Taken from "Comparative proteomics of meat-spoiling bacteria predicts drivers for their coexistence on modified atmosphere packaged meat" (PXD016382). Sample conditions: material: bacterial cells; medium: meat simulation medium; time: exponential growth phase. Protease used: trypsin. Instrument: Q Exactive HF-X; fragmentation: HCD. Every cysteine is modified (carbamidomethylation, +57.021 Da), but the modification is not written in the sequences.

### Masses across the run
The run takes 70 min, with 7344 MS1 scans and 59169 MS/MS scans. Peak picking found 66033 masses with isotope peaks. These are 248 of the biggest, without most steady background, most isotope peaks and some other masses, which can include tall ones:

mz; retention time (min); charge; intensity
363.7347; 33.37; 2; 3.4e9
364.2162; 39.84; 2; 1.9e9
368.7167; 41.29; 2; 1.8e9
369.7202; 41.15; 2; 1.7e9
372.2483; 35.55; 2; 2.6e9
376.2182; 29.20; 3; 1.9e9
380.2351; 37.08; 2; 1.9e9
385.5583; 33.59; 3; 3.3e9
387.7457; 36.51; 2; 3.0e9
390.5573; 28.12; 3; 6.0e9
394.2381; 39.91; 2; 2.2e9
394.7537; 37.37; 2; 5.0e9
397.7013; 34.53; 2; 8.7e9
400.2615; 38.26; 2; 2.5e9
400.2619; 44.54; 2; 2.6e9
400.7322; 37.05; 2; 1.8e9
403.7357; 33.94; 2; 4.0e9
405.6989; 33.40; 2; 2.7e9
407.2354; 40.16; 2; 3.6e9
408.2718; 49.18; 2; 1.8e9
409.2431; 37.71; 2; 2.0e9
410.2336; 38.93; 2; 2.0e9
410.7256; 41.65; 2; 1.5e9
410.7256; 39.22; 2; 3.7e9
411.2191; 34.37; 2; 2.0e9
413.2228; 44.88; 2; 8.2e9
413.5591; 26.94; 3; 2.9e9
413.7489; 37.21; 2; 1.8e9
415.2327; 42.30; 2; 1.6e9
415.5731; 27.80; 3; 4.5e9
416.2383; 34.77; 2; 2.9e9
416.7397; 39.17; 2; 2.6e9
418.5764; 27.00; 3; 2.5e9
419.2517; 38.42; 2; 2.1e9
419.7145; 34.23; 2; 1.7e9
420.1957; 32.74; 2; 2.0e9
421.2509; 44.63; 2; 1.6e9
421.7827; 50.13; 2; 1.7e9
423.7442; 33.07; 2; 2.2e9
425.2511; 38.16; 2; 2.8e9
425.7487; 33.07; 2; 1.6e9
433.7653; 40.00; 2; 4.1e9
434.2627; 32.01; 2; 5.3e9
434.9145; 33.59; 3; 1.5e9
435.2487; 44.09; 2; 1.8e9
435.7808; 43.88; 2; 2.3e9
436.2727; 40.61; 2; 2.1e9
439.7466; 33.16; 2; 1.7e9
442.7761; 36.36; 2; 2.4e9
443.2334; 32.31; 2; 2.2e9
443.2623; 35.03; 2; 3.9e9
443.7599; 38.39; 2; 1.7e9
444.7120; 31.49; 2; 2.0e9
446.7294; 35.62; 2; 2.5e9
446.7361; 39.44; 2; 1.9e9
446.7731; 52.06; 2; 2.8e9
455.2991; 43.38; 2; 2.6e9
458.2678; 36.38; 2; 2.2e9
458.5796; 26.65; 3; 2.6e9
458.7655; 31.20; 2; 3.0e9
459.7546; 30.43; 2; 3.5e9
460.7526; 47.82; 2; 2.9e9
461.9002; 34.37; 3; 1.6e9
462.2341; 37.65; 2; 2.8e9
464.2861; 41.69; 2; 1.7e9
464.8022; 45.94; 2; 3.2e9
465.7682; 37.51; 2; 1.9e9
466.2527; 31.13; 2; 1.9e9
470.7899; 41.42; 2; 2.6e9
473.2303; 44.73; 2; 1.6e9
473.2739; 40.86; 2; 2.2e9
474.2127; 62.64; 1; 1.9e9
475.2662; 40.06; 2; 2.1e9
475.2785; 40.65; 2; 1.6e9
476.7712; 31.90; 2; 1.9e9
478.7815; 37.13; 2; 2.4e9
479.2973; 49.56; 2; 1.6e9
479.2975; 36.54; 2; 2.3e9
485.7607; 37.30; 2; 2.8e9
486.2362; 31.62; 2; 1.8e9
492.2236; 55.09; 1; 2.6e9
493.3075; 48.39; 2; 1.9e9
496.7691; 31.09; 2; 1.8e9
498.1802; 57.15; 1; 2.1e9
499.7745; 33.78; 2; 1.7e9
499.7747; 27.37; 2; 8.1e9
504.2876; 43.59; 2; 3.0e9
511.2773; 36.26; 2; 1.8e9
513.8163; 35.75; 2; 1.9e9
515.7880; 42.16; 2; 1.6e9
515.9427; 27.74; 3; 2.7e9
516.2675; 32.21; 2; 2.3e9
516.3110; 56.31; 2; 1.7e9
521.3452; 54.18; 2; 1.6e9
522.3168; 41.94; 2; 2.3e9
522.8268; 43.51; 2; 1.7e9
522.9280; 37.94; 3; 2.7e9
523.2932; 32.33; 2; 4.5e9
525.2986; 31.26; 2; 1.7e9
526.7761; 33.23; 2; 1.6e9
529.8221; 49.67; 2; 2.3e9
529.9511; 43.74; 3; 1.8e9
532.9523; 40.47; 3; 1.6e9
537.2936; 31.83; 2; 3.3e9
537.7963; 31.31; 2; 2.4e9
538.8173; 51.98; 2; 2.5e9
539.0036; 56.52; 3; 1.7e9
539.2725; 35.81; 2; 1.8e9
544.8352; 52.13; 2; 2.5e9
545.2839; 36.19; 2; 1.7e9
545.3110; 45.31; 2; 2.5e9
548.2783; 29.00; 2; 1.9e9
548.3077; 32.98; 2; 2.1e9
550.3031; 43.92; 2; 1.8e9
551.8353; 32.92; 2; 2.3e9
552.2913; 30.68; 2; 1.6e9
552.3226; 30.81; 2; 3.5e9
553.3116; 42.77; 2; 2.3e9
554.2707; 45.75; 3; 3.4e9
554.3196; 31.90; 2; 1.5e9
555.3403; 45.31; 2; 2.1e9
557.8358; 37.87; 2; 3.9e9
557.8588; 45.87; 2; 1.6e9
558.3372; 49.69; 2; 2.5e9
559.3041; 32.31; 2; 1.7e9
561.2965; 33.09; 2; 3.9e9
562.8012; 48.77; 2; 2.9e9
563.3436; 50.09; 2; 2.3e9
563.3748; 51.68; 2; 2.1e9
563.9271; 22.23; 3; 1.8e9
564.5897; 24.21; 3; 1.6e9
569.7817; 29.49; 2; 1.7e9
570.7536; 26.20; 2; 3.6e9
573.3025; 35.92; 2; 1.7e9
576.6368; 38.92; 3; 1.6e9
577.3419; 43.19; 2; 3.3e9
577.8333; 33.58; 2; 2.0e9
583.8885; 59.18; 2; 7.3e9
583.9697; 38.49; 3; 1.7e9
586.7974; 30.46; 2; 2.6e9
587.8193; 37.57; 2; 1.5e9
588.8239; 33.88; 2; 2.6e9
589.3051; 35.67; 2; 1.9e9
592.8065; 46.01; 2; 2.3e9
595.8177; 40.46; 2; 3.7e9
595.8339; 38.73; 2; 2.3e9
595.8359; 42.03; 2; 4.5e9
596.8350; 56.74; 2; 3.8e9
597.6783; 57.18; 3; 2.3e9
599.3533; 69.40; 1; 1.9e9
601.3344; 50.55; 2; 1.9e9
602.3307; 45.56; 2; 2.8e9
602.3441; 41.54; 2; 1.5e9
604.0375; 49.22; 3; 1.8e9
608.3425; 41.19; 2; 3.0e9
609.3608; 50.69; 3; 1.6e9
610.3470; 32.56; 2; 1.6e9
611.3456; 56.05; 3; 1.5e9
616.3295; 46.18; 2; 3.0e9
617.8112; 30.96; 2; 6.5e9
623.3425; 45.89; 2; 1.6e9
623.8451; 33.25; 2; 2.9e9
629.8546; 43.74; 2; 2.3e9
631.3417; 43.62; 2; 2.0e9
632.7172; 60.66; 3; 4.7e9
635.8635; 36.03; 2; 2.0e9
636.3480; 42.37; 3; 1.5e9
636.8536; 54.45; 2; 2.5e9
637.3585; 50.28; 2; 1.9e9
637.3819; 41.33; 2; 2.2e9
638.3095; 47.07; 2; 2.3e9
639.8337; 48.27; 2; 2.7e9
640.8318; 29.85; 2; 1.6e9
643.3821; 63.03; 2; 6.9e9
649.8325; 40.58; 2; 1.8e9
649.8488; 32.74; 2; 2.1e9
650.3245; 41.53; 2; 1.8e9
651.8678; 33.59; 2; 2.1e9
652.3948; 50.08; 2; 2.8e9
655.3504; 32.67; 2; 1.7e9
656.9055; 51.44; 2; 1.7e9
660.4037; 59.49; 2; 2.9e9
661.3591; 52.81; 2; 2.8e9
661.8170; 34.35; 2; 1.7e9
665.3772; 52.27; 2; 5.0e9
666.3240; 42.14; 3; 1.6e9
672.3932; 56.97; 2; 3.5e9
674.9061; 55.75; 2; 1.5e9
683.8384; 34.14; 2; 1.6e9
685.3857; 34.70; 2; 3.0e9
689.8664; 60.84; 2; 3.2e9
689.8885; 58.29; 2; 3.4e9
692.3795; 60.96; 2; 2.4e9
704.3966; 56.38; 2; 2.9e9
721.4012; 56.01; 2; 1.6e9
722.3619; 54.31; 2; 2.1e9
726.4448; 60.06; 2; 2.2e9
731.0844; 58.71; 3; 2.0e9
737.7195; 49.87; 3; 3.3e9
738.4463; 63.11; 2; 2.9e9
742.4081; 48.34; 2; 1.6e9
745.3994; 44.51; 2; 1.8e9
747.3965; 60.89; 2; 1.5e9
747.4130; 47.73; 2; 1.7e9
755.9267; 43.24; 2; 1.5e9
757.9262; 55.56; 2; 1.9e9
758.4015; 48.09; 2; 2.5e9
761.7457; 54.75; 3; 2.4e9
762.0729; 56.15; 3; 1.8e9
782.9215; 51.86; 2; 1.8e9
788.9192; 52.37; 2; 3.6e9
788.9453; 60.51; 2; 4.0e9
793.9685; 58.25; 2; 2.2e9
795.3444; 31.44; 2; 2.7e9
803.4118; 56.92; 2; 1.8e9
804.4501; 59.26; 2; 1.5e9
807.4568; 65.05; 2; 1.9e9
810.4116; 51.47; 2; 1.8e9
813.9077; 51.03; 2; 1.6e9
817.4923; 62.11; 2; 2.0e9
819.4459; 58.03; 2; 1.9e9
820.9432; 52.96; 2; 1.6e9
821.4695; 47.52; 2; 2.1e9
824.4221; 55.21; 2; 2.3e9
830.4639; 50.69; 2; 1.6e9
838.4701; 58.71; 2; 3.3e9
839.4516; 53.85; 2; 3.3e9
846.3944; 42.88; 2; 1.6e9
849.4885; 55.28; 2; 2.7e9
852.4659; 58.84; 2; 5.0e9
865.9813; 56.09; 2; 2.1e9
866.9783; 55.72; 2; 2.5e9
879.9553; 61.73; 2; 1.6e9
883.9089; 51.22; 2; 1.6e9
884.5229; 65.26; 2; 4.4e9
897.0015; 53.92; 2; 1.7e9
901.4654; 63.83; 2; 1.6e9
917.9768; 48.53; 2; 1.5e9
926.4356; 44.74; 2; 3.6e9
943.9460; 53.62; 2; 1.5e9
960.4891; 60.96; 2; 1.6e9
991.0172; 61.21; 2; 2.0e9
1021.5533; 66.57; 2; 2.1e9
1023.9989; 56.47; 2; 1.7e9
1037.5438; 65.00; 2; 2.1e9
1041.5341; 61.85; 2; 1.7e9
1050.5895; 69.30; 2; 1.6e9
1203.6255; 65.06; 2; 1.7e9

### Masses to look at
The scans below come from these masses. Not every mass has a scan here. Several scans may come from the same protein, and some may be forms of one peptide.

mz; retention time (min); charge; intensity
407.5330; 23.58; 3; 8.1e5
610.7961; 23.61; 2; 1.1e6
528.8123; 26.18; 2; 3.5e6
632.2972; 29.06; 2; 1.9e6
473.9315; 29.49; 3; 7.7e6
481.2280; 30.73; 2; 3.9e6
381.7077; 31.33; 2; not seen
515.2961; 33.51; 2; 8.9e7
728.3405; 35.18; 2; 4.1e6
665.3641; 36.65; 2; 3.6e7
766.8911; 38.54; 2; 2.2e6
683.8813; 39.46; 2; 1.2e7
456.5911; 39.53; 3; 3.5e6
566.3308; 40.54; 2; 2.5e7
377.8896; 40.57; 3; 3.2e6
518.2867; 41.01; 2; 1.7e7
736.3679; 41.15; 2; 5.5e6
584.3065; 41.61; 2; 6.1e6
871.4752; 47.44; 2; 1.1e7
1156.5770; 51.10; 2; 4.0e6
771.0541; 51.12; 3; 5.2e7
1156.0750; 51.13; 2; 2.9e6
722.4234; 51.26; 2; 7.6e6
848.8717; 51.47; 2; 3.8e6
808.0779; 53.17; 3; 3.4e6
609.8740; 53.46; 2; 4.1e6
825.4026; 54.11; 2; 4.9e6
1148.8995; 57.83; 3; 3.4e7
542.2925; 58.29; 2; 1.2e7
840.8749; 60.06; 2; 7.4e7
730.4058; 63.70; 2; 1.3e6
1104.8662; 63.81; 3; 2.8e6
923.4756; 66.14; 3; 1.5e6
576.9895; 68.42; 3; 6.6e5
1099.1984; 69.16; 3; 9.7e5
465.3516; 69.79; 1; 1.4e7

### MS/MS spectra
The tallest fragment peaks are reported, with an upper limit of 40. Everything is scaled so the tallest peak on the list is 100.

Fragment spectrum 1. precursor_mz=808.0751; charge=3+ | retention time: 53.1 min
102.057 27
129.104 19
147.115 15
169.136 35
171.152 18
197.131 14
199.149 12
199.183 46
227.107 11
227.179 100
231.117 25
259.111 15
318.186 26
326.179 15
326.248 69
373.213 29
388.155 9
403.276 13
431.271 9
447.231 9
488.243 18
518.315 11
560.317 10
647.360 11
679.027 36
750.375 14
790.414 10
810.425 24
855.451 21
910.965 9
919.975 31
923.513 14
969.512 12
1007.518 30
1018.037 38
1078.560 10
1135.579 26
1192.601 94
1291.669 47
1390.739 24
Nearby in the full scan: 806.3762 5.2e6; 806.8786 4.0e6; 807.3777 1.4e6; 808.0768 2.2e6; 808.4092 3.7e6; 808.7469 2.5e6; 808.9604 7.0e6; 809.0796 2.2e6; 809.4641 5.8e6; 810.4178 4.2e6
Peptide call: (pyro)-QFEPVEGTEKEELLYEGWKK - 99%
Protein: Glycerol kinase (glpK, A0A1D2L3N7)
Peak labels: y(17)^2 at 1018.04, y(17)^3 at 679.03, y(15)^2 at 919.98, imm. E at 102.06, a(2) at 231.12, y(6) at 810.43, y(14)^2 at 855.45, y(1)-H2O at 129.10, b(2) at 259.11, y(1) at 147.12, y(7) at 923.51, y(16)^2 at 969.51, y(4) at 518.32, y(5) at 647.36, y(15)-H2O^2 at 910.97, b(3) at 388.16
Likely co-fragmented peptide: LIVVGGAGSLYVDPEK (2+), giving b(2) at 227.18, b(3) at 326.25, y(3) at 373.21, y(4) at 488.24, y(6) at 750.38, y(9) at 1007.52, y(10) at 1078.56, y(11) at 1135.58, y(12) at 1192.60, y(13) at 1291.67, y(14) at 1390.74

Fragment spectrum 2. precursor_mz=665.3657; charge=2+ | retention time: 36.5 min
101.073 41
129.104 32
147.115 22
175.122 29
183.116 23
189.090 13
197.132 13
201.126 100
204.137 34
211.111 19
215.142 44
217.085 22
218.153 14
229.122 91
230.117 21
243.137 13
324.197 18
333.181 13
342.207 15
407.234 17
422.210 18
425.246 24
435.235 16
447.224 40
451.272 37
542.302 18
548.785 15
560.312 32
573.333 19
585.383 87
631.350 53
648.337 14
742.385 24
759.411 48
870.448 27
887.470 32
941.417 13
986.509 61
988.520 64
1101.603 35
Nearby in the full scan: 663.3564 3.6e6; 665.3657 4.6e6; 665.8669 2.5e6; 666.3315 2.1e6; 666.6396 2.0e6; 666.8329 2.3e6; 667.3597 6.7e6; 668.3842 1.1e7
Peptide call: EVLTQQALNEGK - 99%
Protein: Elongation factor Ts (tsf, A0A1D2K631)
Peak labels: a(2) at 201.13, b(2) at 229.12, y(9) at 988.52, y(6) at 631.35, y(7) at 759.41, internal LT at 215.14, imm. Q at 101.07, y(4) at 447.22, y(10) at 1101.60, y(2) at 204.14, y(1)-H2O at 129.10, y(8) at 887.47, y(5) at 560.31, y(8)-NH3 at 870.45, b(4)-H2O at 425.25, y(7)-NH3 at 742.39, y(1) at 147.12, internal TQ at 230.12, b(2)-H2O at 211.11, y(5)-H2O at 542.30, b(3)-H2O at 324.20, y(8)-H2O^2 at 435.24, b(3) at 342.21, internal LT-H2O at 197.13, y(3) at 333.18

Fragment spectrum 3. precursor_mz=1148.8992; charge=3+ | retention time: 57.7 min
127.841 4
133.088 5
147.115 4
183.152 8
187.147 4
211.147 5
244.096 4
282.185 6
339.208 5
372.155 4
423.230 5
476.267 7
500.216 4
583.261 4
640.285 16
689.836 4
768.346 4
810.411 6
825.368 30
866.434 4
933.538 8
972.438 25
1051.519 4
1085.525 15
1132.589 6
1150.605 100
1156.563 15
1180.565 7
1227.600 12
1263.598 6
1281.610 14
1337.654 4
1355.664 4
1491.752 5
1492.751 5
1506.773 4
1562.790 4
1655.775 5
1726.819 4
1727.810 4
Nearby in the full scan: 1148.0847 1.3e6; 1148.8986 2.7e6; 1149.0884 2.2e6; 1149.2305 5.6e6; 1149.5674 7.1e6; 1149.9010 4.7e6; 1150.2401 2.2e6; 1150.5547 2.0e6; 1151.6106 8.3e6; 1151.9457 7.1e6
Peptide call: TIGYHFFGQETPIAGVAGDQQAALFGQGCFEK - 99%
Protein: Glycerol kinase (glpK, A0A1D2L3N7)
Peak labels: y(7) at 825.37, y(8) at 972.44, y(5) at 640.29, y(10) at 1156.56, y(9) at 1085.53, b(11) at 1281.61, y(11) at 1227.60, internal PI-CO at 183.15, b(10) at 1180.57, internal PIA at 282.19, b(11)-H2O at 1263.60, b(15)^2 at 810.41, b(13)+i at 1492.75, internal PI at 211.15, y(15) at 1655.78, internal PIAG at 339.21, b(13) at 1491.75, y(3) at 423.23, b(7) at 866.43, a(2) at 187.15, y(16)+i at 1727.81, b(9) at 1051.52, y(1) at 147.12, b(14) at 1562.79, y(4) at 583.26, y(12)-H2O at 1337.65, b(12)^2 at 689.84, y(6) at 768.35, internal DQQ at 372.16, internal DQ at 244.10, y(12) at 1355.66, y(16) at 1726.82

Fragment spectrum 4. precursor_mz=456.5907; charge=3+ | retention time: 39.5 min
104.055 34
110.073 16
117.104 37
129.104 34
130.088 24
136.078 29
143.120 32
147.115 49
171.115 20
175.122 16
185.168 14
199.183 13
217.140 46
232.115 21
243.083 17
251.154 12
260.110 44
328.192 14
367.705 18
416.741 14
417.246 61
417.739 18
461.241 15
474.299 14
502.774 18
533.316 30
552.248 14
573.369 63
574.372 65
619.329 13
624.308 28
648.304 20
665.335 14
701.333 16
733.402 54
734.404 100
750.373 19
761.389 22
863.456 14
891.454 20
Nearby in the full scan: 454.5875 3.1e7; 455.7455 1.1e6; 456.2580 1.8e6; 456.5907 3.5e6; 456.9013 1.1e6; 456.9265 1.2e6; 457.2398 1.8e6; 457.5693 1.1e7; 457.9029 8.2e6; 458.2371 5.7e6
Peptide call: KYQIPIYANEK as its M+1 isotope - 55% / something else - 45%
Protein: Putative hydrolase, walJ (BTBSAS_50035, A0A2X0RMB4), if the peptide is right
Peak labels: y(1) at 147.12, b(4) at 533.32, imm. Y at 136.08, y(5) at 624.31, y(1)-NH3 at 130.09, y(4) at 461.24

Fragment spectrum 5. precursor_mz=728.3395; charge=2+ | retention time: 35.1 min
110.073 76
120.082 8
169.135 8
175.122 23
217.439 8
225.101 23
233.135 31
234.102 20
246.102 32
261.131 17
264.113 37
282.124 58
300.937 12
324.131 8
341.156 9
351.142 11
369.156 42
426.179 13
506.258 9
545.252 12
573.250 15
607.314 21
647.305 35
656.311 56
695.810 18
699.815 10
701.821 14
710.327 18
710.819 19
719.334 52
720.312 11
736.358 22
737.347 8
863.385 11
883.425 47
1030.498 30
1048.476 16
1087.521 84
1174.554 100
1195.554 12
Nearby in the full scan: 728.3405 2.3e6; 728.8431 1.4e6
Peptide call: GSHSGFFETTTER - 99%
Protein: Glycosyltransferase (CNY62_06940, A0A291BY00)
Peak labels: y(10) at 1174.55, y(9) at 1087.52, imm. H at 110.07, b(3) at 282.12, y(11)^2 at 656.31, parent-H2O^2 at 719.33, y(7) at 883.43, b(4) at 369.16, b(3)-H2O at 264.11, y(11)-H2O^2 at 647.31, y(8) at 1030.50, y(1) at 175.12, internal SH at 225.10, y(6) at 736.36, y(5) at 607.31, b(6) at 573.25, b(5) at 426.18, a(6) at 545.25, b(4)-H2O at 351.14, imm. F at 120.08

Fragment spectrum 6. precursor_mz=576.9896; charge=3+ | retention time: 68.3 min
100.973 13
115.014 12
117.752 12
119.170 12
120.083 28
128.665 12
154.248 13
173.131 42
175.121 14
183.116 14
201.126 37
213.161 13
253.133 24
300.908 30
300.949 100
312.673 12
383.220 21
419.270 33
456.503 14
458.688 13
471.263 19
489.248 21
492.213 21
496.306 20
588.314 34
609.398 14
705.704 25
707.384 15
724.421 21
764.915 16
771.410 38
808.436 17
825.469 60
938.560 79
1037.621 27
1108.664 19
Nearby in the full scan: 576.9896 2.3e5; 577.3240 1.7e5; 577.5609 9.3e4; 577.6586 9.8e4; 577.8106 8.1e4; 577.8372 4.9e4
Peptide call: LSSDFAAVITDLLAHR - 99%
Protein: Phosphoribosylamine--glycine ligase (purD, A0A1D2LE71)
Peak labels: y(8) at 938.56, y(7) at 825.47, a(2) at 173.13, b(2) at 201.13, imm. F at 120.08, y(9) at 1037.62, y(6) at 724.42, y(3) at 383.22, y(4) at 496.31, y(10) at 1108.66, y(15)^2 at 808.44, y(14)^2 at 764.92, y(6)-NH3 at 707.38, y(5) at 609.40, b(2)-H2O at 183.12, y(1) at 175.12, internal VI at 213.16

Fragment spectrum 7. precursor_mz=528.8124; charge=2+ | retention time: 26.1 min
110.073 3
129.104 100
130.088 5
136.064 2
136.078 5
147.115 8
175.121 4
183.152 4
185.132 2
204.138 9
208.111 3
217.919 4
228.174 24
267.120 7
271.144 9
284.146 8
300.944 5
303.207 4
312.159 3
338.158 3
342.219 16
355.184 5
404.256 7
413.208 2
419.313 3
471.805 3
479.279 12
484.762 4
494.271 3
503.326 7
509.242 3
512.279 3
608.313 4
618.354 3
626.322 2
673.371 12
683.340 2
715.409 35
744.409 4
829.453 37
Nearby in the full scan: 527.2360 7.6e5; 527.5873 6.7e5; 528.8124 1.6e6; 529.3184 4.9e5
Peptide call: VKNPDVTVGK - 99%
Protein: Elongation factor Ts (tsf, A0A1D2K631)
Peak labels: y(1)-H2O at 129.10, y(8) at 829.45, y(7) at 715.41, b(2) at 228.17, b(3) at 342.22, y(9)^2 at 479.28, y(2) at 204.14, y(1) at 147.12, y(4) at 404.26, y(5) at 503.33, y(1)-NH3 at 130.09, y(3) at 303.21, internal PDV at 312.16, y(6) at 618.35, internal PDVTV at 512.28, internal PDVT at 413.21

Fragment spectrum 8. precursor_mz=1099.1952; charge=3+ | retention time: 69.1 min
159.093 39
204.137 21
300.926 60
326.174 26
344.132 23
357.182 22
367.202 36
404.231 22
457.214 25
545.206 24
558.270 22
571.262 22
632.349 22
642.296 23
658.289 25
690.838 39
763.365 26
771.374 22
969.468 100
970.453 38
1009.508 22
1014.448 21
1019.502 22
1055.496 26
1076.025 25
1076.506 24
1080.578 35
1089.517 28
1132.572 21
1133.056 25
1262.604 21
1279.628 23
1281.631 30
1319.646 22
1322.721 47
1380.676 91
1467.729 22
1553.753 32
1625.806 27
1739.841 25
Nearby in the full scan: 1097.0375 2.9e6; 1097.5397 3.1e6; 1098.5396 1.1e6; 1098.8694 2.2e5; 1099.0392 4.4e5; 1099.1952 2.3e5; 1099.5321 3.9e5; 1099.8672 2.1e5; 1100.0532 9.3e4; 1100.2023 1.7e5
Peptide call: WDNELLEMLN(deam)VPESMLPEVHDSSYVYGK - 60% / WDNELLEMLNVPESMLPEVHDSSYVYGK as its M+1 isotope - 25% / something else - 15%
The 1 Da shift has two readings: isotope or deamidation.
Protein: Glycerol kinase (glpK, A0A1D2L3N7)
Peak labels (top candidate): y(17)^2 at 969.47, y(12) at 1380.68, imm. W at 159.09, y(12)^2 at 690.84, y(3) at 367.20, y(9) at 1055.50, internal VPE at 326.17, b(5) at 658.29, y(20)^2 at 1133.06, b(4) at 545.21, y(19)^2 at 1076.51, y(11)^2 at 642.30, internal NEL at 357.18, internal PESML at 558.27, y(23)^2 at 1319.65, b(6) at 771.37, b(8)-NH3 at 1014.45, y(2) at 204.14

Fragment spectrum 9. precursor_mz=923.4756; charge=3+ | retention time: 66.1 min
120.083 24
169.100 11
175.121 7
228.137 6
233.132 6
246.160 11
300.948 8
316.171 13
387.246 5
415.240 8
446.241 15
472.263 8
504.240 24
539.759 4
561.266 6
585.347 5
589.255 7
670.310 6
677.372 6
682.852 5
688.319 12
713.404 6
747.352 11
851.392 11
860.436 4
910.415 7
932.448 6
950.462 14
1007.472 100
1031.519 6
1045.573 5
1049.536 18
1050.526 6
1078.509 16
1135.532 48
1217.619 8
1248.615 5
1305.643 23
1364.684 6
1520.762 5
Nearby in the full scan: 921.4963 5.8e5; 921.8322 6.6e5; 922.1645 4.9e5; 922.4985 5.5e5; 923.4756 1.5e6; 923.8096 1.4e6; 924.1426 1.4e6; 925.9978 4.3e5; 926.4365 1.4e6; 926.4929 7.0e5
Peptide call: VDSTEGVYVVPAFVGLGAPYWDAEAR - 90%
Protein: Glycerol kinase (glpK, A0A1D2L3N7)
Peak labels: y(8) at 1007.47, y(10) at 1135.53, imm. F at 120.08, y(8)^2 at 504.24, y(12) at 1305.64, b(10) at 1049.54, y(9) at 1078.51, y(4) at 446.24, b(9) at 950.46, internal PAF at 316.17, b(7) at 688.32, y(6) at 747.35, y(2) at 246.16, b(8) at 851.39, internal PA at 169.10, internal VPAF at 415.24, b(12) at 1217.62, internal PAFVG at 472.26, y(7) at 910.42, y(1) at 175.12, b(6) at 589.26, y(5) at 561.27, b(7)-H2O at 670.31, internal GLG at 228.14, b(10)-H2O at 1031.52, b(13) at 1364.68, b(9)-H2O at 932.45, y(11) at 1248.62, internal PAFVGL at 585.35, y(16)^2 at 860.44, y(9)^2 at 539.76

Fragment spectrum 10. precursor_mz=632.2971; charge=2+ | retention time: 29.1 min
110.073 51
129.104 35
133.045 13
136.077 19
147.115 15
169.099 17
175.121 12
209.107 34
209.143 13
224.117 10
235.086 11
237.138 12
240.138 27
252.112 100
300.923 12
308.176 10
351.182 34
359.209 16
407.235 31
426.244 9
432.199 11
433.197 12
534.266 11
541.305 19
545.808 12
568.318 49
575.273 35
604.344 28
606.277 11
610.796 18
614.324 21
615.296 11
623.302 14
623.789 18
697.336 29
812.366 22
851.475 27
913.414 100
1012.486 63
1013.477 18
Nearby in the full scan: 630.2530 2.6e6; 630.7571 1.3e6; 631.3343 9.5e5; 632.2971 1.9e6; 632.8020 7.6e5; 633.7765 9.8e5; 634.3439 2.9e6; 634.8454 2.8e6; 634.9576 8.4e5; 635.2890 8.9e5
Peptide call: (carb)-AHVTDYSNASR - 85% / something else - 15%
Protein: Glycerol kinase (glpK, A0A1D2L3N7)
Peak labels: b(2) at 252.11, y(8) at 913.41, y(9) at 1012.49, imm. H at 110.07, y(10)^2 at 575.27, b(3) at 351.18, y(6) at 697.34, y(7) at 812.37, imm. Y at 136.08, parent-NH3^2 at 623.79, internal HV-CO at 209.14, y(1) at 175.12, internal HV at 237.14, y(5) at 534.27, a(2) at 224.12

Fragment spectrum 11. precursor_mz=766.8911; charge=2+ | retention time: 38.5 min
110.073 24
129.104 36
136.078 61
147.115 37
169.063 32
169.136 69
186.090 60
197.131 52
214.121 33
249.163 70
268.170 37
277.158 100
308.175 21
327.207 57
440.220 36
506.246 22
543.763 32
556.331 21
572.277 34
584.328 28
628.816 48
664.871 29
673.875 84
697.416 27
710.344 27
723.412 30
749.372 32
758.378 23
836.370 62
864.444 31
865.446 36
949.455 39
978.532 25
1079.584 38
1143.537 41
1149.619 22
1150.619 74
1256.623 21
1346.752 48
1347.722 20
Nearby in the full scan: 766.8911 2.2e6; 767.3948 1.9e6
Peptide call: IYLGHLSQDNNMK - 99%
Protein: Putative hydrolase, walJ (BTBSAS_50035, A0A2X0RMB4)
Peak labels: b(2) at 277.16, a(2) at 249.16, y(7) at 836.37, imm. Y at 136.08, y(11)^2 at 628.82, y(10) at 1143.54, y(8) at 949.46, y(1) at 147.12, y(1)-H2O at 129.10, y(10)^2 at 572.28, y(9)^2 at 543.76, b(5) at 584.33, b(6) at 697.42, y(12)^2 at 710.34, imm. H at 110.07, parent-NH3^2 at 758.38, y(4) at 506.25, y(11) at 1256.62, internal LGH at 308.18, a(5) at 556.33

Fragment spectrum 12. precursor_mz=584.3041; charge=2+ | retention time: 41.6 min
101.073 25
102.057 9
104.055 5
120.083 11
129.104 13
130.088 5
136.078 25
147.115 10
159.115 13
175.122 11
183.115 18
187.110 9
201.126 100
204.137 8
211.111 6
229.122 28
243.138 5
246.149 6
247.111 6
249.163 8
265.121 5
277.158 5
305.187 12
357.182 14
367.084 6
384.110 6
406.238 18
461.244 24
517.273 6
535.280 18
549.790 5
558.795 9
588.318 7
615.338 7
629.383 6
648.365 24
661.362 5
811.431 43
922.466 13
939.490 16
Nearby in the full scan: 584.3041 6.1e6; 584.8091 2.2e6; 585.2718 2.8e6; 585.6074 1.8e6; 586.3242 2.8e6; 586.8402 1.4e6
Peptide call: DLQYLETTGK - 99%
Protein: DeoR/GlpR transcriptional regulator (CNY62_04045, A0A1D2K4F0)
Peak labels: a(2) at 201.13, y(7) at 811.43, b(2) at 229.12, imm. Y at 136.08, imm. Q at 101.07, y(6) at 648.37, y(8)-H2O^2 at 461.24, y(5) at 535.28, y(4) at 406.24, y(8) at 939.49, b(3) at 357.18, y(8)-NH3 at 922.47, y(1)-H2O at 129.10, y(3) at 305.19, y(1) at 147.12, y(2)-NH3 at 187.11, imm. E at 102.06, internal YL-CO at 249.16, y(2) at 204.14, b(2)-H2O at 211.11, y(5)-H2O at 517.27, internal LE at 243.14, y(1)-NH3 at 130.09, internal YL at 277.16

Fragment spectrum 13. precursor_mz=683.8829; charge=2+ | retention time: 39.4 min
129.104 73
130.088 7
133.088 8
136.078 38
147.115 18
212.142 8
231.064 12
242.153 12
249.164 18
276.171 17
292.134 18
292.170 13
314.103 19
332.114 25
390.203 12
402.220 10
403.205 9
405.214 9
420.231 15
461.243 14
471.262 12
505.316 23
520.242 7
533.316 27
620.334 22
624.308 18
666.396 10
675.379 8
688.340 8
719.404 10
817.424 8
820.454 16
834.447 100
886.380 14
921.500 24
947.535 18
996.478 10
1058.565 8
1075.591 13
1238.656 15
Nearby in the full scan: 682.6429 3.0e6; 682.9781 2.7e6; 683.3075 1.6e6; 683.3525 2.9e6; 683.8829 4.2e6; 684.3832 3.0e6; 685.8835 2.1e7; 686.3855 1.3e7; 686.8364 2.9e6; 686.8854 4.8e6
Peptide call: KYQIPIYANEK - 99%
Protein: Putative hydrolase, walJ (BTBSAS_50035, A0A2X0RMB4)
Peak labels: y(7) at 834.45, y(1)-H2O at 129.10, imm. Y at 136.08, b(4) at 533.32, internal YQ at 292.13, y(8) at 947.54, y(5) at 624.31, y(1) at 147.12, y(10) at 1238.66, b(3) at 420.23, y(4) at 461.24, b(2) at 292.17, y(9) at 1075.59, internal QI at 242.15, y(3) at 390.20, b(3)-H2O at 402.22, b(3)-NH3 at 403.21, y(9)-NH3 at 1058.57, internal PIYANE at 688.34, y(7)-NH3 at 817.42, y(1)-NH3 at 130.09

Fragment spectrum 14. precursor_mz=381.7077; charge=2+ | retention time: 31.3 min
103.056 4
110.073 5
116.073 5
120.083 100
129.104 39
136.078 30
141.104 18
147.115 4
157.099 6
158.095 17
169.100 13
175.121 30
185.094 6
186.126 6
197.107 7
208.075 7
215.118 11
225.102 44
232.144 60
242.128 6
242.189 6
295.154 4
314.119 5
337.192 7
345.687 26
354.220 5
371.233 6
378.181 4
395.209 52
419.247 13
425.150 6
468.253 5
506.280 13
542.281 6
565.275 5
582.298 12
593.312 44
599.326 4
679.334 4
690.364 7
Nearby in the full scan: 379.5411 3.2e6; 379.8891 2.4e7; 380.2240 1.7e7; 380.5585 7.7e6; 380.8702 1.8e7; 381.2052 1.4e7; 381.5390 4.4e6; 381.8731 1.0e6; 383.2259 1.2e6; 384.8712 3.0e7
Peptide call: APSSPFR as its M+1 isotope - 98%
Protein: Phosphoribosylamine--glycine ligase (purD, A0A1D2LE71)
Peak labels: imm. F at 120.08, y(5) at 593.31, y(1) at 175.12, y(6)^2 at 345.69, a(2) at 141.10, y(1)-NH3 at 158.10, y(4) at 506.28, y(3) at 419.25, b(2) at 169.10, y(6) at 690.36, internal PS at 185.09, internal PS-CO at 157.10

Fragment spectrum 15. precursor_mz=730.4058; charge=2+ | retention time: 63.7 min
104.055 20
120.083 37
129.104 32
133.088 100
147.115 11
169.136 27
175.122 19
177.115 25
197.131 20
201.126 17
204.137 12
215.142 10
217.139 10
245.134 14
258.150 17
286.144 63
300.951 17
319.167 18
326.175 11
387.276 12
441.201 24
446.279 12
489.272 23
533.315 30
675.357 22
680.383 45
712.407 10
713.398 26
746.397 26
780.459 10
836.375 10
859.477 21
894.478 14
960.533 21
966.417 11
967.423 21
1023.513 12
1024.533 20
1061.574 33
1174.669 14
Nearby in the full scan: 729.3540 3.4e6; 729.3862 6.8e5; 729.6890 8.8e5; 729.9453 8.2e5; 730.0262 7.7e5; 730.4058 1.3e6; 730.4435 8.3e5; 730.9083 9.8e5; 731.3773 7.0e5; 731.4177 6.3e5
Peptide call: N(deam)GLLTTLAWGIDGK - 95%
Protein: Glycerol kinase (glpK, A0A1D2L3N7)
Peak labels: b(3) at 286.14, y(10) at 1061.57, y(1)-H2O at 129.10, y(7) at 746.40, y(5) at 489.27, y(6) at 675.36, y(8) at 859.48, y(9) at 960.53, y(3) at 319.17, a(3) at 258.15, y(11) at 1174.67, y(2) at 204.14, y(1) at 147.12

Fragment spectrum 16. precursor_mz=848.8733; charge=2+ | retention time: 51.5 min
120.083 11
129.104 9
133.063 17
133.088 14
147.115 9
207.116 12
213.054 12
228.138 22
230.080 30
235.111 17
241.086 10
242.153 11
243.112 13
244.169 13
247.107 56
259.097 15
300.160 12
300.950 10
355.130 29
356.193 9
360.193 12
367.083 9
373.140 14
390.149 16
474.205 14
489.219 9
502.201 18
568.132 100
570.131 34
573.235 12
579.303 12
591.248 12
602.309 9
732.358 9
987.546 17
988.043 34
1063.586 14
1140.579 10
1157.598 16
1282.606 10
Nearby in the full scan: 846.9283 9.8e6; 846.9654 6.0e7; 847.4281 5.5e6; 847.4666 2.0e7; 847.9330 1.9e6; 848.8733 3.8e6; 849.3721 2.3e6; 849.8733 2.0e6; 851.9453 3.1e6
Peptide call: EENFAEEVM(ox)NQINN - 90%
Protein: Elongation factor Ts (tsf, A0A1D2K631)
Peak labels: y(2) at 247.11, y(2)-NH3 at 230.08, b(3)-H2O at 355.13, b(4)-H2O at 502.20, y(1) at 133.06, internal M(ox)NQ at 390.15, b(2) at 259.10, b(3) at 373.14, b(5) at 591.25, y(3) at 360.19, b(5)-H2O at 573.24, imm. F at 120.08, b(2)-H2O at 241.09, internal VM(ox)NQ at 489.22

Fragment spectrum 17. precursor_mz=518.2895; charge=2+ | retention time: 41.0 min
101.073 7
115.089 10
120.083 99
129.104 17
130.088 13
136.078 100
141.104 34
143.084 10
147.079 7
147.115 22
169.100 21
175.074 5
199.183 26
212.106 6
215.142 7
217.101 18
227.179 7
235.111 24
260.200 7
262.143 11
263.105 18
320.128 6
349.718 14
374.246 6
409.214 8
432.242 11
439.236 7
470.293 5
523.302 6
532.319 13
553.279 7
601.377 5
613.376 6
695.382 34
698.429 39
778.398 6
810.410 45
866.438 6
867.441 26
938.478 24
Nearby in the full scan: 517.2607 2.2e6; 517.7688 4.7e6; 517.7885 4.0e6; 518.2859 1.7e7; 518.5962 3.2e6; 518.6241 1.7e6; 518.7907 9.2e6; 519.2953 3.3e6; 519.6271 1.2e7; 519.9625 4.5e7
Peptide call: SSYPNINLK - 90%
Protein: Glycosyltransferase (CNY62_06940, A0A291BY00)
Peak labels: imm. Y at 136.08, y(6) at 698.43, y(1) at 147.12, y(1)-H2O at 129.10, y(6)^2 at 349.72, y(1)-NH3 at 130.09, a(2) at 147.08, y(2) at 260.20, internal PNIN at 439.24, y(3) at 374.25, b(3)-H2O at 320.13, b(2) at 175.07, y(5) at 601.38

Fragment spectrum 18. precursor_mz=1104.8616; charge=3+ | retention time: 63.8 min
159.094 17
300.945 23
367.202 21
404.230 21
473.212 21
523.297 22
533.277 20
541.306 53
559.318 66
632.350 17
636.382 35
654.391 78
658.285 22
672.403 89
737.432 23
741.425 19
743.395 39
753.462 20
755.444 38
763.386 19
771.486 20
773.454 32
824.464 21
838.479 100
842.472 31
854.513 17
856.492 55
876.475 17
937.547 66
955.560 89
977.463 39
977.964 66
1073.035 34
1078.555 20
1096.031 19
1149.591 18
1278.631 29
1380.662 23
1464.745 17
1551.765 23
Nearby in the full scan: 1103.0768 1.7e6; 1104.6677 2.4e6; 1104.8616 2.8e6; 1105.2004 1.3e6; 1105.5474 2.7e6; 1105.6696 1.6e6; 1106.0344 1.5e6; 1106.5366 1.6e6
Peptide call: WDNELLEMLN(deam)VPESM(ox)LPEVHDSSYVYGK as its M+1 isotope - 20% / WDNELLEMLNVPESM(ox)LPEVHDSSYVYGK as its M+2 isotope - 15% / something else - 65%
The 1 Da shift has two readings: isotope or deamidation.
Protein: Glycerol kinase (glpK, A0A1D2L3N7), if the peptide is right
Peak labels (top candidate): y(17)^2+i at 977.96, y(17)^2 at 977.46, y(12) at 1380.66, b(5) at 658.29, y(3) at 367.20, imm. W at 159.09

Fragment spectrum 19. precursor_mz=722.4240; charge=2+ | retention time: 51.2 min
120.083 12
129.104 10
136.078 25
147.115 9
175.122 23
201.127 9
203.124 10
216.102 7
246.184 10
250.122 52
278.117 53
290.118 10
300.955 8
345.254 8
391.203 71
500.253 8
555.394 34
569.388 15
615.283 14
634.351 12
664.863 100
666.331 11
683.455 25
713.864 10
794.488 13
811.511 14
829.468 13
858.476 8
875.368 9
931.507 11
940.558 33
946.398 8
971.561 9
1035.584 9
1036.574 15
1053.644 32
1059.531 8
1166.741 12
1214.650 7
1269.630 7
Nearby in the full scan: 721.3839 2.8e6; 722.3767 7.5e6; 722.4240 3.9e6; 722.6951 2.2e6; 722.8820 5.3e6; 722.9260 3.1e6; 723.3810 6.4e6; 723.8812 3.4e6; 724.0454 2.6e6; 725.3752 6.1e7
Peptide call: NYLLEQGAPIVVK - 99%
Protein: Phosphoribosylamine--glycine ligase (purD, A0A1D2LE71)
Peak labels: b(3) at 391.20, b(2) at 278.12, a(2) at 250.12, y(5) at 555.39, y(9) at 940.56, y(10) at 1053.64, imm. Y at 136.08, y(7) at 683.46, y(8) at 811.51, y(8)-NH3 at 794.49, y(1)-H2O at 129.10, y(2) at 246.18, y(1) at 147.12, y(3) at 345.25
Likely co-fragmented peptide: DLRDDMEAPLLR (2+), giving y(1) at 175.12, b(4) at 500.25, y(5) at 569.39, b(5) at 615.28, y(7) at 829.47, b(7) at 875.37, y(9) at 1059.53, b(11) at 1269.63

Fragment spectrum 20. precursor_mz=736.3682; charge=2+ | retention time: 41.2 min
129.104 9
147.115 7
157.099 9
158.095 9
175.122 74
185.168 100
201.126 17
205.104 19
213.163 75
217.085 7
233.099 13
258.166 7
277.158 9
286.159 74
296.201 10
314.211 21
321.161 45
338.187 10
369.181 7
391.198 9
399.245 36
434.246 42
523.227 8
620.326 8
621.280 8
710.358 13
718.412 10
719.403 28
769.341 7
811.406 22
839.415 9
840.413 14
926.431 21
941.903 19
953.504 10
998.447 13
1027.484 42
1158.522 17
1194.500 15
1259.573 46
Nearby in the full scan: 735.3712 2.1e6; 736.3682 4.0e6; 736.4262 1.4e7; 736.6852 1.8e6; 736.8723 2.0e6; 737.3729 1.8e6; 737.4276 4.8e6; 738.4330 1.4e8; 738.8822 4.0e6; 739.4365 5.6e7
Peptide call: IVTMTDTGYVSER - 99%
Protein: Putative hydrolase, walJ (BTBSAS_50035, A0A2X0RMB4)
Peak labels: a(2) at 185.17, b(2) at 213.16, y(1) at 175.12, y(11) at 1259.57, y(9) at 1027.48, y(7) at 811.41, y(8) at 926.43, b(3) at 314.21, internal TM-CO at 205.10, y(10) at 1158.52, internal VT at 201.13, y(6) at 710.36, internal TM at 233.10, b(3)-H2O at 296.20, y(3) at 391.20, y(1)-NH3 at 158.10, y(11)-H2O^2 at 621.28, internal TD at 217.09

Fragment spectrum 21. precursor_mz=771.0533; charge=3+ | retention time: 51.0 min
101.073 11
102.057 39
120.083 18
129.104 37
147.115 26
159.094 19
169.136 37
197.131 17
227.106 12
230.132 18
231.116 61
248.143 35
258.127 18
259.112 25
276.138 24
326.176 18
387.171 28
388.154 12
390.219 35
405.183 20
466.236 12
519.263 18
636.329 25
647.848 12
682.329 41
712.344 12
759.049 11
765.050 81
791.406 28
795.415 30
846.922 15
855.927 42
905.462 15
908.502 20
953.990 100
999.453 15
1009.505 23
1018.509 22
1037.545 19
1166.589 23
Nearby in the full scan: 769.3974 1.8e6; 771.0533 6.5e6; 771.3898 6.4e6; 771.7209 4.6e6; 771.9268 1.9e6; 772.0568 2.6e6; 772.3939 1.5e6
Peptide call: QFEPVEGTEKEELLYEGWK - 99%
Protein: Glycerol kinase (glpK, A0A1D2L3N7)
Peak labels: y(16)^2 at 953.99, parent-H2O^3 at 765.05, y(14)^2 at 855.93, y(5) at 682.33, imm. E at 102.06, internal PV-CO at 169.14, y(1)-H2O at 129.10, y(3) at 390.22, a(2) at 248.14, y(6) at 795.42, y(13)^2 at 791.41, b(3)-H2O at 387.17, y(1) at 147.12, b(2)-NH3 at 259.11, y(16)^3 at 636.33, b(2) at 276.14, y(17)-H2O^2 at 1009.51, y(9) at 1166.59, y(17)^2 at 1018.51, y(7) at 908.50, b(3) at 405.18, y(8) at 1037.55, imm. W at 159.09, imm. F at 120.08, b(2)-H2O at 258.13, y(4) at 519.26, internal EPV at 326.18, internal PV at 197.13, y(14)-H2O^2 at 846.92, b(9)-H2O at 999.45, y(15)^2 at 905.46, b(6)-H2O at 712.34, b(3)-NH3 at 388.15, y(10)^2 at 647.85, internal EP at 227.11, a(1) at 101.07

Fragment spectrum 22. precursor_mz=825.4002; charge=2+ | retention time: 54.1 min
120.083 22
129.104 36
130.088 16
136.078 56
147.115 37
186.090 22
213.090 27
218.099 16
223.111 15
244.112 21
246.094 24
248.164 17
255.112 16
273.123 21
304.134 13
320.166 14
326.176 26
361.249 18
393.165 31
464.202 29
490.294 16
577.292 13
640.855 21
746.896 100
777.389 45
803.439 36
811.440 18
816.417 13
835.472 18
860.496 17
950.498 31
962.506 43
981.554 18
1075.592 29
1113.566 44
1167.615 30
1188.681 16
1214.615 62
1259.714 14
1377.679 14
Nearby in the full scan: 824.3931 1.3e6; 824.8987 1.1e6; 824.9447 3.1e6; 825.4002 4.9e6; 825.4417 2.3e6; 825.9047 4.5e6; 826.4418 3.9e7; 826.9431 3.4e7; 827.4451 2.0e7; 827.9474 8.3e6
Peptide call: GGASYTYDTMLELTK - 99%
Protein: Probable nicotinate-nucleotide adenylyltransferase (nadD, A0A1D2LBH4)
Peak labels: y(10) at 1214.62, imm. Y at 136.08, y(9) at 1113.57, y(1) at 147.12, y(1)-H2O at 129.10, y(8) at 950.50, b(3) at 186.09, b(4) at 273.12, y(3) at 361.25, y(7) at 835.47, y(2) at 248.16, b(4)-H2O at 255.11, y(1)-NH3 at 130.09, y(4) at 490.29, y(11) at 1377.68

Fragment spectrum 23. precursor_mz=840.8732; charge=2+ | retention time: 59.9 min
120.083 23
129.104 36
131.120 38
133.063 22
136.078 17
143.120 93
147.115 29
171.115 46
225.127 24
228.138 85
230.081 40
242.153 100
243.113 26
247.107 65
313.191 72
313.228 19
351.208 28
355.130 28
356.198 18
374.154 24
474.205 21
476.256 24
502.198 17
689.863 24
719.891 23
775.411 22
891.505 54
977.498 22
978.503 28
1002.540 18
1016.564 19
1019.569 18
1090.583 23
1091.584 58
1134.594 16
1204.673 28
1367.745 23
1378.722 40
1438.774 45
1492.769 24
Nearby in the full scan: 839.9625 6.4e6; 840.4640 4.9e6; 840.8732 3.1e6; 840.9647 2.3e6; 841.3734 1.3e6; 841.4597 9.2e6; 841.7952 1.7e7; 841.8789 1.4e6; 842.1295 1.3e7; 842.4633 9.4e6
Peptide call: EENFAEEVMNQINN - 60% / something else - 40%
Protein: Elongation factor Ts (tsf, A0A1D2K631), if the peptide is right
Peak labels: y(2) at 247.11, y(2)-NH3 at 230.08, b(3)-H2O at 355.13, imm. F at 120.08, y(1) at 133.06, b(4)-H2O at 502.20

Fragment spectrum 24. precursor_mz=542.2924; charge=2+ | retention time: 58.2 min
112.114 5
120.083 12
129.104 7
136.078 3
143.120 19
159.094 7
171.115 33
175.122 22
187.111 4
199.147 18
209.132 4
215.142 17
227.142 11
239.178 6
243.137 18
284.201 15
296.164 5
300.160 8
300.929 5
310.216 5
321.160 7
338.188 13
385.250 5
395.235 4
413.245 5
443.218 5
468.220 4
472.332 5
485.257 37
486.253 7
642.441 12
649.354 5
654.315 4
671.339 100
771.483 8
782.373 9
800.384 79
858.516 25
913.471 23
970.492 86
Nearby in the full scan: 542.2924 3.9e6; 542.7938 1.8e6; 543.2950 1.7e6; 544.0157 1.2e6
Peptide call: LGLEWFYR - 99%
Protein: Glycosyltransferase (CNY62_06940, A0A291BY00)
Peak labels: y(4) at 671.34, y(7) at 970.49, y(5) at 800.38, y(3) at 485.26, b(2) at 171.12, y(6) at 913.47, y(1) at 175.12, a(2) at 143.12, internal LE at 243.14, internal LE-CO at 215.14, b(3) at 284.20, y(2) at 338.19, imm. F at 120.08, y(5)-H2O at 782.37, internal GLE at 300.16, imm. W at 159.09, y(2)-NH3 at 321.16, a(4) at 385.25, b(4) at 413.25, b(4)-H2O at 395.24, y(4)-NH3 at 654.32, imm. Y at 136.08

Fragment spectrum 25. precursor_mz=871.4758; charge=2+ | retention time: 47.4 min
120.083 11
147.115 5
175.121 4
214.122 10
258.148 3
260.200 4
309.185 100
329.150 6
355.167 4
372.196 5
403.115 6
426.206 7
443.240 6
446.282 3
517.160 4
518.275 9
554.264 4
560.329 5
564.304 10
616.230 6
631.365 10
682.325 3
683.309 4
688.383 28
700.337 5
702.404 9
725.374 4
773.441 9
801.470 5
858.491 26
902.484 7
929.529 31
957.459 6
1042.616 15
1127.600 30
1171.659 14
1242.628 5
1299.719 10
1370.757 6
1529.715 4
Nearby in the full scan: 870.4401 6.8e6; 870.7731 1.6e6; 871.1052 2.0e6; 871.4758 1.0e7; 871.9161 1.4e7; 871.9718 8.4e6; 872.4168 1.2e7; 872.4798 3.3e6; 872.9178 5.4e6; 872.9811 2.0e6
Peptide call: TGVNAQEIAGIGITNQR - 99%
Protein: Glycerol kinase (glpK, A0A1D2L3N7)
Peak labels: y(9) at 929.53, y(6) at 688.38, y(8) at 858.49, y(10) at 1042.62, y(11) at 1171.66, y(5) at 631.37, y(12) at 1299.72, y(4) at 518.28, b(5)-NH3 at 426.21, y(13) at 1370.76, y(7) at 801.47, b(7) at 700.34, b(4) at 372.20, b(4)-NH3 at 355.17, b(7)-NH3 at 683.31, y(1) at 175.12, b(6)-NH3 at 554.26, b(3) at 258.15, b(7)-H2O at 682.33
Likely co-fragmented peptide: VNDGDDPQEAAANWIK (2+), giving y(1) at 147.12, b(2) at 214.12, y(2) at 260.20, b(3) at 329.15, y(3) at 446.28, y(4) at 560.33, b(6) at 616.23, y(6) at 702.40, y(7) at 773.44, y(8) at 902.48, y(10) at 1127.60, y(11) at 1242.63, y(14) at 1529.72

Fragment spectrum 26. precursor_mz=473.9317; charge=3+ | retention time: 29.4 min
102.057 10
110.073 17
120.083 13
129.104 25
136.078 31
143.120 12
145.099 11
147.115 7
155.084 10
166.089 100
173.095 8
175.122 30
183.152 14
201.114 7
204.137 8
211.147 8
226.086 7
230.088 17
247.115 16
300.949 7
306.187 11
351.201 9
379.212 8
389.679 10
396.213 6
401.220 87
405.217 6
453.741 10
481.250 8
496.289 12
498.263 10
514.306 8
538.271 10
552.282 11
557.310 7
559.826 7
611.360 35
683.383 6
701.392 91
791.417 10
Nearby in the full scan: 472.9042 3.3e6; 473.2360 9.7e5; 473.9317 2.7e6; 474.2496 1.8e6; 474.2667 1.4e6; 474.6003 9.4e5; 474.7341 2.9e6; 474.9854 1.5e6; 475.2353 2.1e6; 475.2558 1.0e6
Peptide call: ATEHLKEPLPER - 99%
Protein: Glycosyltransferase (CNY62_06940, A0A291BY00)
Peak labels: y(3) at 401.22, y(5) at 611.36, y(1) at 175.12, imm. H at 110.07, b(5) at 552.28, a(2) at 145.10, y(5)^2 at 306.19, b(7)-H2O at 791.42, b(8)^2 at 453.74, b(2)-H2O at 155.08, imm. E at 102.06, b(2) at 173.10, internal TEHL at 481.25, y(4) at 514.31, y(3)^2 at 201.11, y(9)^2 at 559.83, b(7)-H2O^2 at 396.21, b(7)^2 at 405.22

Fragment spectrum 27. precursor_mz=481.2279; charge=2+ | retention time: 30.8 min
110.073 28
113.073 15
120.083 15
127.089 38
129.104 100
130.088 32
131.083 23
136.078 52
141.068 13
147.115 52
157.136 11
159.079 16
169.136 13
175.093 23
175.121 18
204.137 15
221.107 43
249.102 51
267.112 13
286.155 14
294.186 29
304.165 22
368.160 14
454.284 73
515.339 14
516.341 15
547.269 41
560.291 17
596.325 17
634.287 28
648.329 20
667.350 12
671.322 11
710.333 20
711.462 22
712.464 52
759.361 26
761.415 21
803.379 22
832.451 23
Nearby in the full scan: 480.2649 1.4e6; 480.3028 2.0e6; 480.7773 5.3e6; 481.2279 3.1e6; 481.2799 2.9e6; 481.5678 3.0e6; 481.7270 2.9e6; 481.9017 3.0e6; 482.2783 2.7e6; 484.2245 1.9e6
Peptide call: GTDQHEFK - 99%
Protein: a variant or close relative of Glycerol kinase (glpK, A0A1D2L3N7)
Peak labels: y(1)-H2O at 129.10, y(1) at 147.12, y(1)-NH3 at 130.09, y(2) at 294.19, imm. H at 110.07, a(2) at 131.08, y(6) at 803.38, y(4) at 560.29, b(2) at 159.08, imm. F at 120.08, b(2)-H2O at 141.07, y(5)-NH3 at 671.32

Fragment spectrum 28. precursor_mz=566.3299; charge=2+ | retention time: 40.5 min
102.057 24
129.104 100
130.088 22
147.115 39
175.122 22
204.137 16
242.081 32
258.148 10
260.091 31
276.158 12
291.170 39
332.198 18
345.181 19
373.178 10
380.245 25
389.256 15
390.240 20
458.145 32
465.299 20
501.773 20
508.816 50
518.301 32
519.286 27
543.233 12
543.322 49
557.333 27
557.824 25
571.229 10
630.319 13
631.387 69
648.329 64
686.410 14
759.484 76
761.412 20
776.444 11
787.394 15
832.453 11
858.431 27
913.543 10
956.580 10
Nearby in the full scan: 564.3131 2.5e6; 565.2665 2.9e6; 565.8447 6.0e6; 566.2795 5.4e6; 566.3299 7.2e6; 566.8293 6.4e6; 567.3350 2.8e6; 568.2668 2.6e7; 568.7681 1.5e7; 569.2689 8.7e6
Peptide call: DSGIKLETLR - 99%
Protein: Glycerol kinase (glpK, A0A1D2L3N7)
Peak labels: y(6) at 759.48, y(5) at 631.39, y(9)^2 at 508.82, b(3)-H2O at 242.08, y(4) at 518.30, b(3) at 260.09, y(6)^2 at 380.25, imm. E at 102.06, y(1) at 175.12, y(8)^2 at 465.30, a(4) at 345.18, y(3) at 389.26, internal SGI at 258.15, b(4) at 373.18

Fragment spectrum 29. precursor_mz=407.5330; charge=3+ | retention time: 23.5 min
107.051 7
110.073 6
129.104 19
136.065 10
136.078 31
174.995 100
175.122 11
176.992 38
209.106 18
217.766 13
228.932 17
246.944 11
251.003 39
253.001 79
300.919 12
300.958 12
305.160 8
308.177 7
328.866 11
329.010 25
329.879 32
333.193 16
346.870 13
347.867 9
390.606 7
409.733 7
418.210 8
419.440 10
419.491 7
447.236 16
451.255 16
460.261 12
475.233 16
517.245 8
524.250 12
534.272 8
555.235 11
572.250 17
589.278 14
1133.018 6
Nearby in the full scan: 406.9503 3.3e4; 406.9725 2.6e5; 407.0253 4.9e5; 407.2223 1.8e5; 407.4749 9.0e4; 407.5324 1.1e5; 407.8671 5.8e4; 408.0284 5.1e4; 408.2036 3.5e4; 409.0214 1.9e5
Compared with scan 10, the neutral mass is about 43.00 Da lighter. Recurring here: scan 10's y(1) and y(5). Shifted by that mass: that scan's b(2) to 209.11, b(3) to 308.18.
Peptide call: AHVTDYSNASR - 99%
Protein: Glycerol kinase (glpK, A0A1D2L3N7)
Peak labels: imm. Y at 136.08, b(2) at 209.11, y(3) at 333.19, y(4) at 447.24, b(5) at 524.25, y(1) at 175.12, y(5) at 534.27, y(5)-NH3 at 517.25, b(3) at 308.18, imm. H at 110.07

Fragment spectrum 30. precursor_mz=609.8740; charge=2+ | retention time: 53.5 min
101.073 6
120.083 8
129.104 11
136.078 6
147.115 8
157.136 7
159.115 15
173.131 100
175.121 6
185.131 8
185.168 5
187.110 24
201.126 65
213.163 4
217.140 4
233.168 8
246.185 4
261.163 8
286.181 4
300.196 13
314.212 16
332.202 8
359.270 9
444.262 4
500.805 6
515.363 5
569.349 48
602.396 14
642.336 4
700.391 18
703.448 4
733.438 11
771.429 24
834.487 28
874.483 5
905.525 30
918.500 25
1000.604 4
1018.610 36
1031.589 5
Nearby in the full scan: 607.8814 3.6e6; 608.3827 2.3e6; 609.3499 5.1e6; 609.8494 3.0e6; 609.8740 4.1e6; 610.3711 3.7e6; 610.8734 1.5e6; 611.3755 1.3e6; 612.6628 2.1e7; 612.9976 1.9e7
Peptide call: TVLATMSGVLVK - 90%
Protein: Glycerol kinase (glpK, A0A1D2L3N7)
Peak labels: a(2) at 173.13, b(2) at 201.13, y(10) at 1018.61, y(9) at 905.53, y(8) at 834.49, b(3) at 314.21, y(6) at 602.40, y(7) at 733.44, y(1)-H2O at 129.10, y(3) at 359.27, y(1) at 147.12, internal LA at 185.13, internal LA-CO at 157.14, y(10)-H2O^2 at 500.81, y(5) at 515.36, internal VL-CO at 185.17, y(9)-H2O^2 at 444.26, y(2) at 246.19, y(10)-H2O at 1000.60, internal VL at 213.16, internal LAT at 286.18

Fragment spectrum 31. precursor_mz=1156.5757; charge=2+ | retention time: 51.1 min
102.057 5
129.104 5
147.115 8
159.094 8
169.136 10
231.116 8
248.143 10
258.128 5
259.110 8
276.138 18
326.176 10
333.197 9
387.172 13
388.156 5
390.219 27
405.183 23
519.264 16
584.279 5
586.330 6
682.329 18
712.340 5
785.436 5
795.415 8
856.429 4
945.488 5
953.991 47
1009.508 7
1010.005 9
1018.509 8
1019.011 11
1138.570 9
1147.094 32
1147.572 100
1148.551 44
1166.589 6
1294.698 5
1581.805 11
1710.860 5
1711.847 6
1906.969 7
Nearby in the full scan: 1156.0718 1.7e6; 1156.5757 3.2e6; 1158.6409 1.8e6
Peptide call: QFEPVEGTEKEELLYEGWK as its M+1 isotope - 99%
Protein: Glycerol kinase (glpK, A0A1D2L3N7)
Peak labels: parent-NH3^2 at 1147.57, y(16)^2 at 953.99, y(3) at 390.22, b(3) at 405.18, y(5) at 682.33, b(2) at 276.14, y(4) at 519.26, b(3)-H2O at 387.17, y(13) at 1581.81, y(17)^2+i at 1019.01, internal EPV at 326.18, a(2) at 248.14, y(2) at 333.20, y(17)-NH3^2 at 1010.01, y(17)^2 at 1018.51, y(6) at 795.42, b(2)-NH3 at 259.11, y(1) at 147.12, imm. W at 159.09, y(16) at 1906.97, y(17)-H2O^2 at 1009.51, y(9) at 1166.59, b(3)-NH3 at 388.16, y(1)-H2O at 129.10, b(2)-H2O at 258.13, y(14) at 1710.86, b(6)-H2O at 712.34, b(5)-NH3 at 584.28, y(10) at 1294.70, imm. E at 102.06

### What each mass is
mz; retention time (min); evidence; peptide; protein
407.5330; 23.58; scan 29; AHVTDYSNASR; glpK
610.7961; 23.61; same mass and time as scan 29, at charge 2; AHVTDYSNASR; glpK
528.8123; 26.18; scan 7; VKNPDVTVGK; tsf
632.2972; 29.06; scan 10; (carb)-AHVTDYSNASR; glpK
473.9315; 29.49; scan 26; ATEHLKEPLPER; Glycosyltransferase (A0A291BY00)
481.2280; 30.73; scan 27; GTDQHEFK; a variant or close relative of glpK
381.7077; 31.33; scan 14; APSSPFR as its M+1 isotope; purD
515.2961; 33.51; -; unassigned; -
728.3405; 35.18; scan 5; GSHSGFFETTTER; Glycosyltransferase (A0A291BY00)
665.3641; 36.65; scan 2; EVLTQQALNEGK; tsf
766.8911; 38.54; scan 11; IYLGHLSQDNNMK; Putative hydrolase, walJ (A0A2X0RMB4)
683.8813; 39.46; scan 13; KYQIPIYANEK; Putative hydrolase, walJ (A0A2X0RMB4)
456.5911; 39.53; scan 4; KYQIPIYANEK as its M+1 isotope (uncertain); Putative hydrolase, walJ (A0A2X0RMB4), if the peptide is right
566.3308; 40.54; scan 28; DSGIKLETLR; glpK
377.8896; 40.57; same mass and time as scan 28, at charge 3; DSGIKLETLR; glpK
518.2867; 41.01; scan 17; SSYPNINLK; Glycosyltransferase (A0A291BY00)
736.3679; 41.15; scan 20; IVTMTDTGYVSER; Putative hydrolase, walJ (A0A2X0RMB4)
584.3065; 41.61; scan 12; DLQYLETTGK; DeoR/GlpR transcriptional regulator (A0A1D2K4F0)
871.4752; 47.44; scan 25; TGVNAQEIAGIGITNQR; glpK
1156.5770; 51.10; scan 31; QFEPVEGTEKEELLYEGWK as its M+1 isotope; glpK
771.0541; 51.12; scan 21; QFEPVEGTEKEELLYEGWK; glpK
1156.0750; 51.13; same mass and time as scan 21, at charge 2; QFEPVEGTEKEELLYEGWK; glpK
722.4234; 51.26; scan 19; NYLLEQGAPIVVK; purD
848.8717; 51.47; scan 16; EENFAEEVM(ox)NQINN; tsf
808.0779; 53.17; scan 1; (pyro)-QFEPVEGTEKEELLYEGWKK; glpK
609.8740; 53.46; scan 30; TVLATMSGVLVK; glpK
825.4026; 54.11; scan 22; GGASYTYDTMLELTK; nadD
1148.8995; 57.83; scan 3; TIGYHFFGQETPIAGVAGDQQAALFGQGCFEK; glpK
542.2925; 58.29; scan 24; LGLEWFYR; Glycosyltransferase (A0A291BY00)
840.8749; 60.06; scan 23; EENFAEEVMNQINN (uncertain); tsf, if the peptide is right
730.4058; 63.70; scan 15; N(deam)GLLTTLAWGIDGK; glpK
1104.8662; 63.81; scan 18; WDNELLEMLN(deam)VPESM(ox)LPEVHDSSYVYGK as its M+1 isotope (only a guess); glpK, if the peptide is right
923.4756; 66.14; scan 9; VDSTEGVYVVPAFVGLGAPYWDAEAR; glpK
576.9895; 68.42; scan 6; LSSDFAAVITDLLAHR; purD
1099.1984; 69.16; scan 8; WDNELLEMLN(deam)VPESMLPEVHDSSYVYGK (uncertain); glpK
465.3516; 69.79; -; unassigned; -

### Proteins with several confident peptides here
- Scans 1, 3, 8, 9, 10, 15, 21, 25, 27, 28, 29, 30 and 31: 11 peptides of Glycerol kinase (glpK, A0A1D2L3N7) or of its close relatives. Scan 18 may belong here too.
- Scans 2, 7 and 16: 3 peptides of Elongation factor Ts (tsf, A0A1D2K631). These scans cover residues 208-219, 247-256 and 281-294 of its 294 residues. Scan 23 may belong here too.
- Scans 5, 17, 24 and 26: 4 peptides of Glycosyltransferase (CNY62_06940, A0A291BY00). These scans cover residues 73-84, 124-145 and 209-216 of its 243 residues.
- Scans 6, 14 and 19: 3 peptides of Phosphoribosylamine--glycine ligase (purD, A0A1D2LE71). These scans cover residues 132-144, 301-316 and 422-428 of its 435 residues.
- Scans 11, 13 and 20: 3 peptides of Putative hydrolase, walJ (BTBSAS_50035, A0A2X0RMB4). These scans cover residues 89-99, 156-168 and 230-242 of its 284 residues. Scan 4 may belong here too.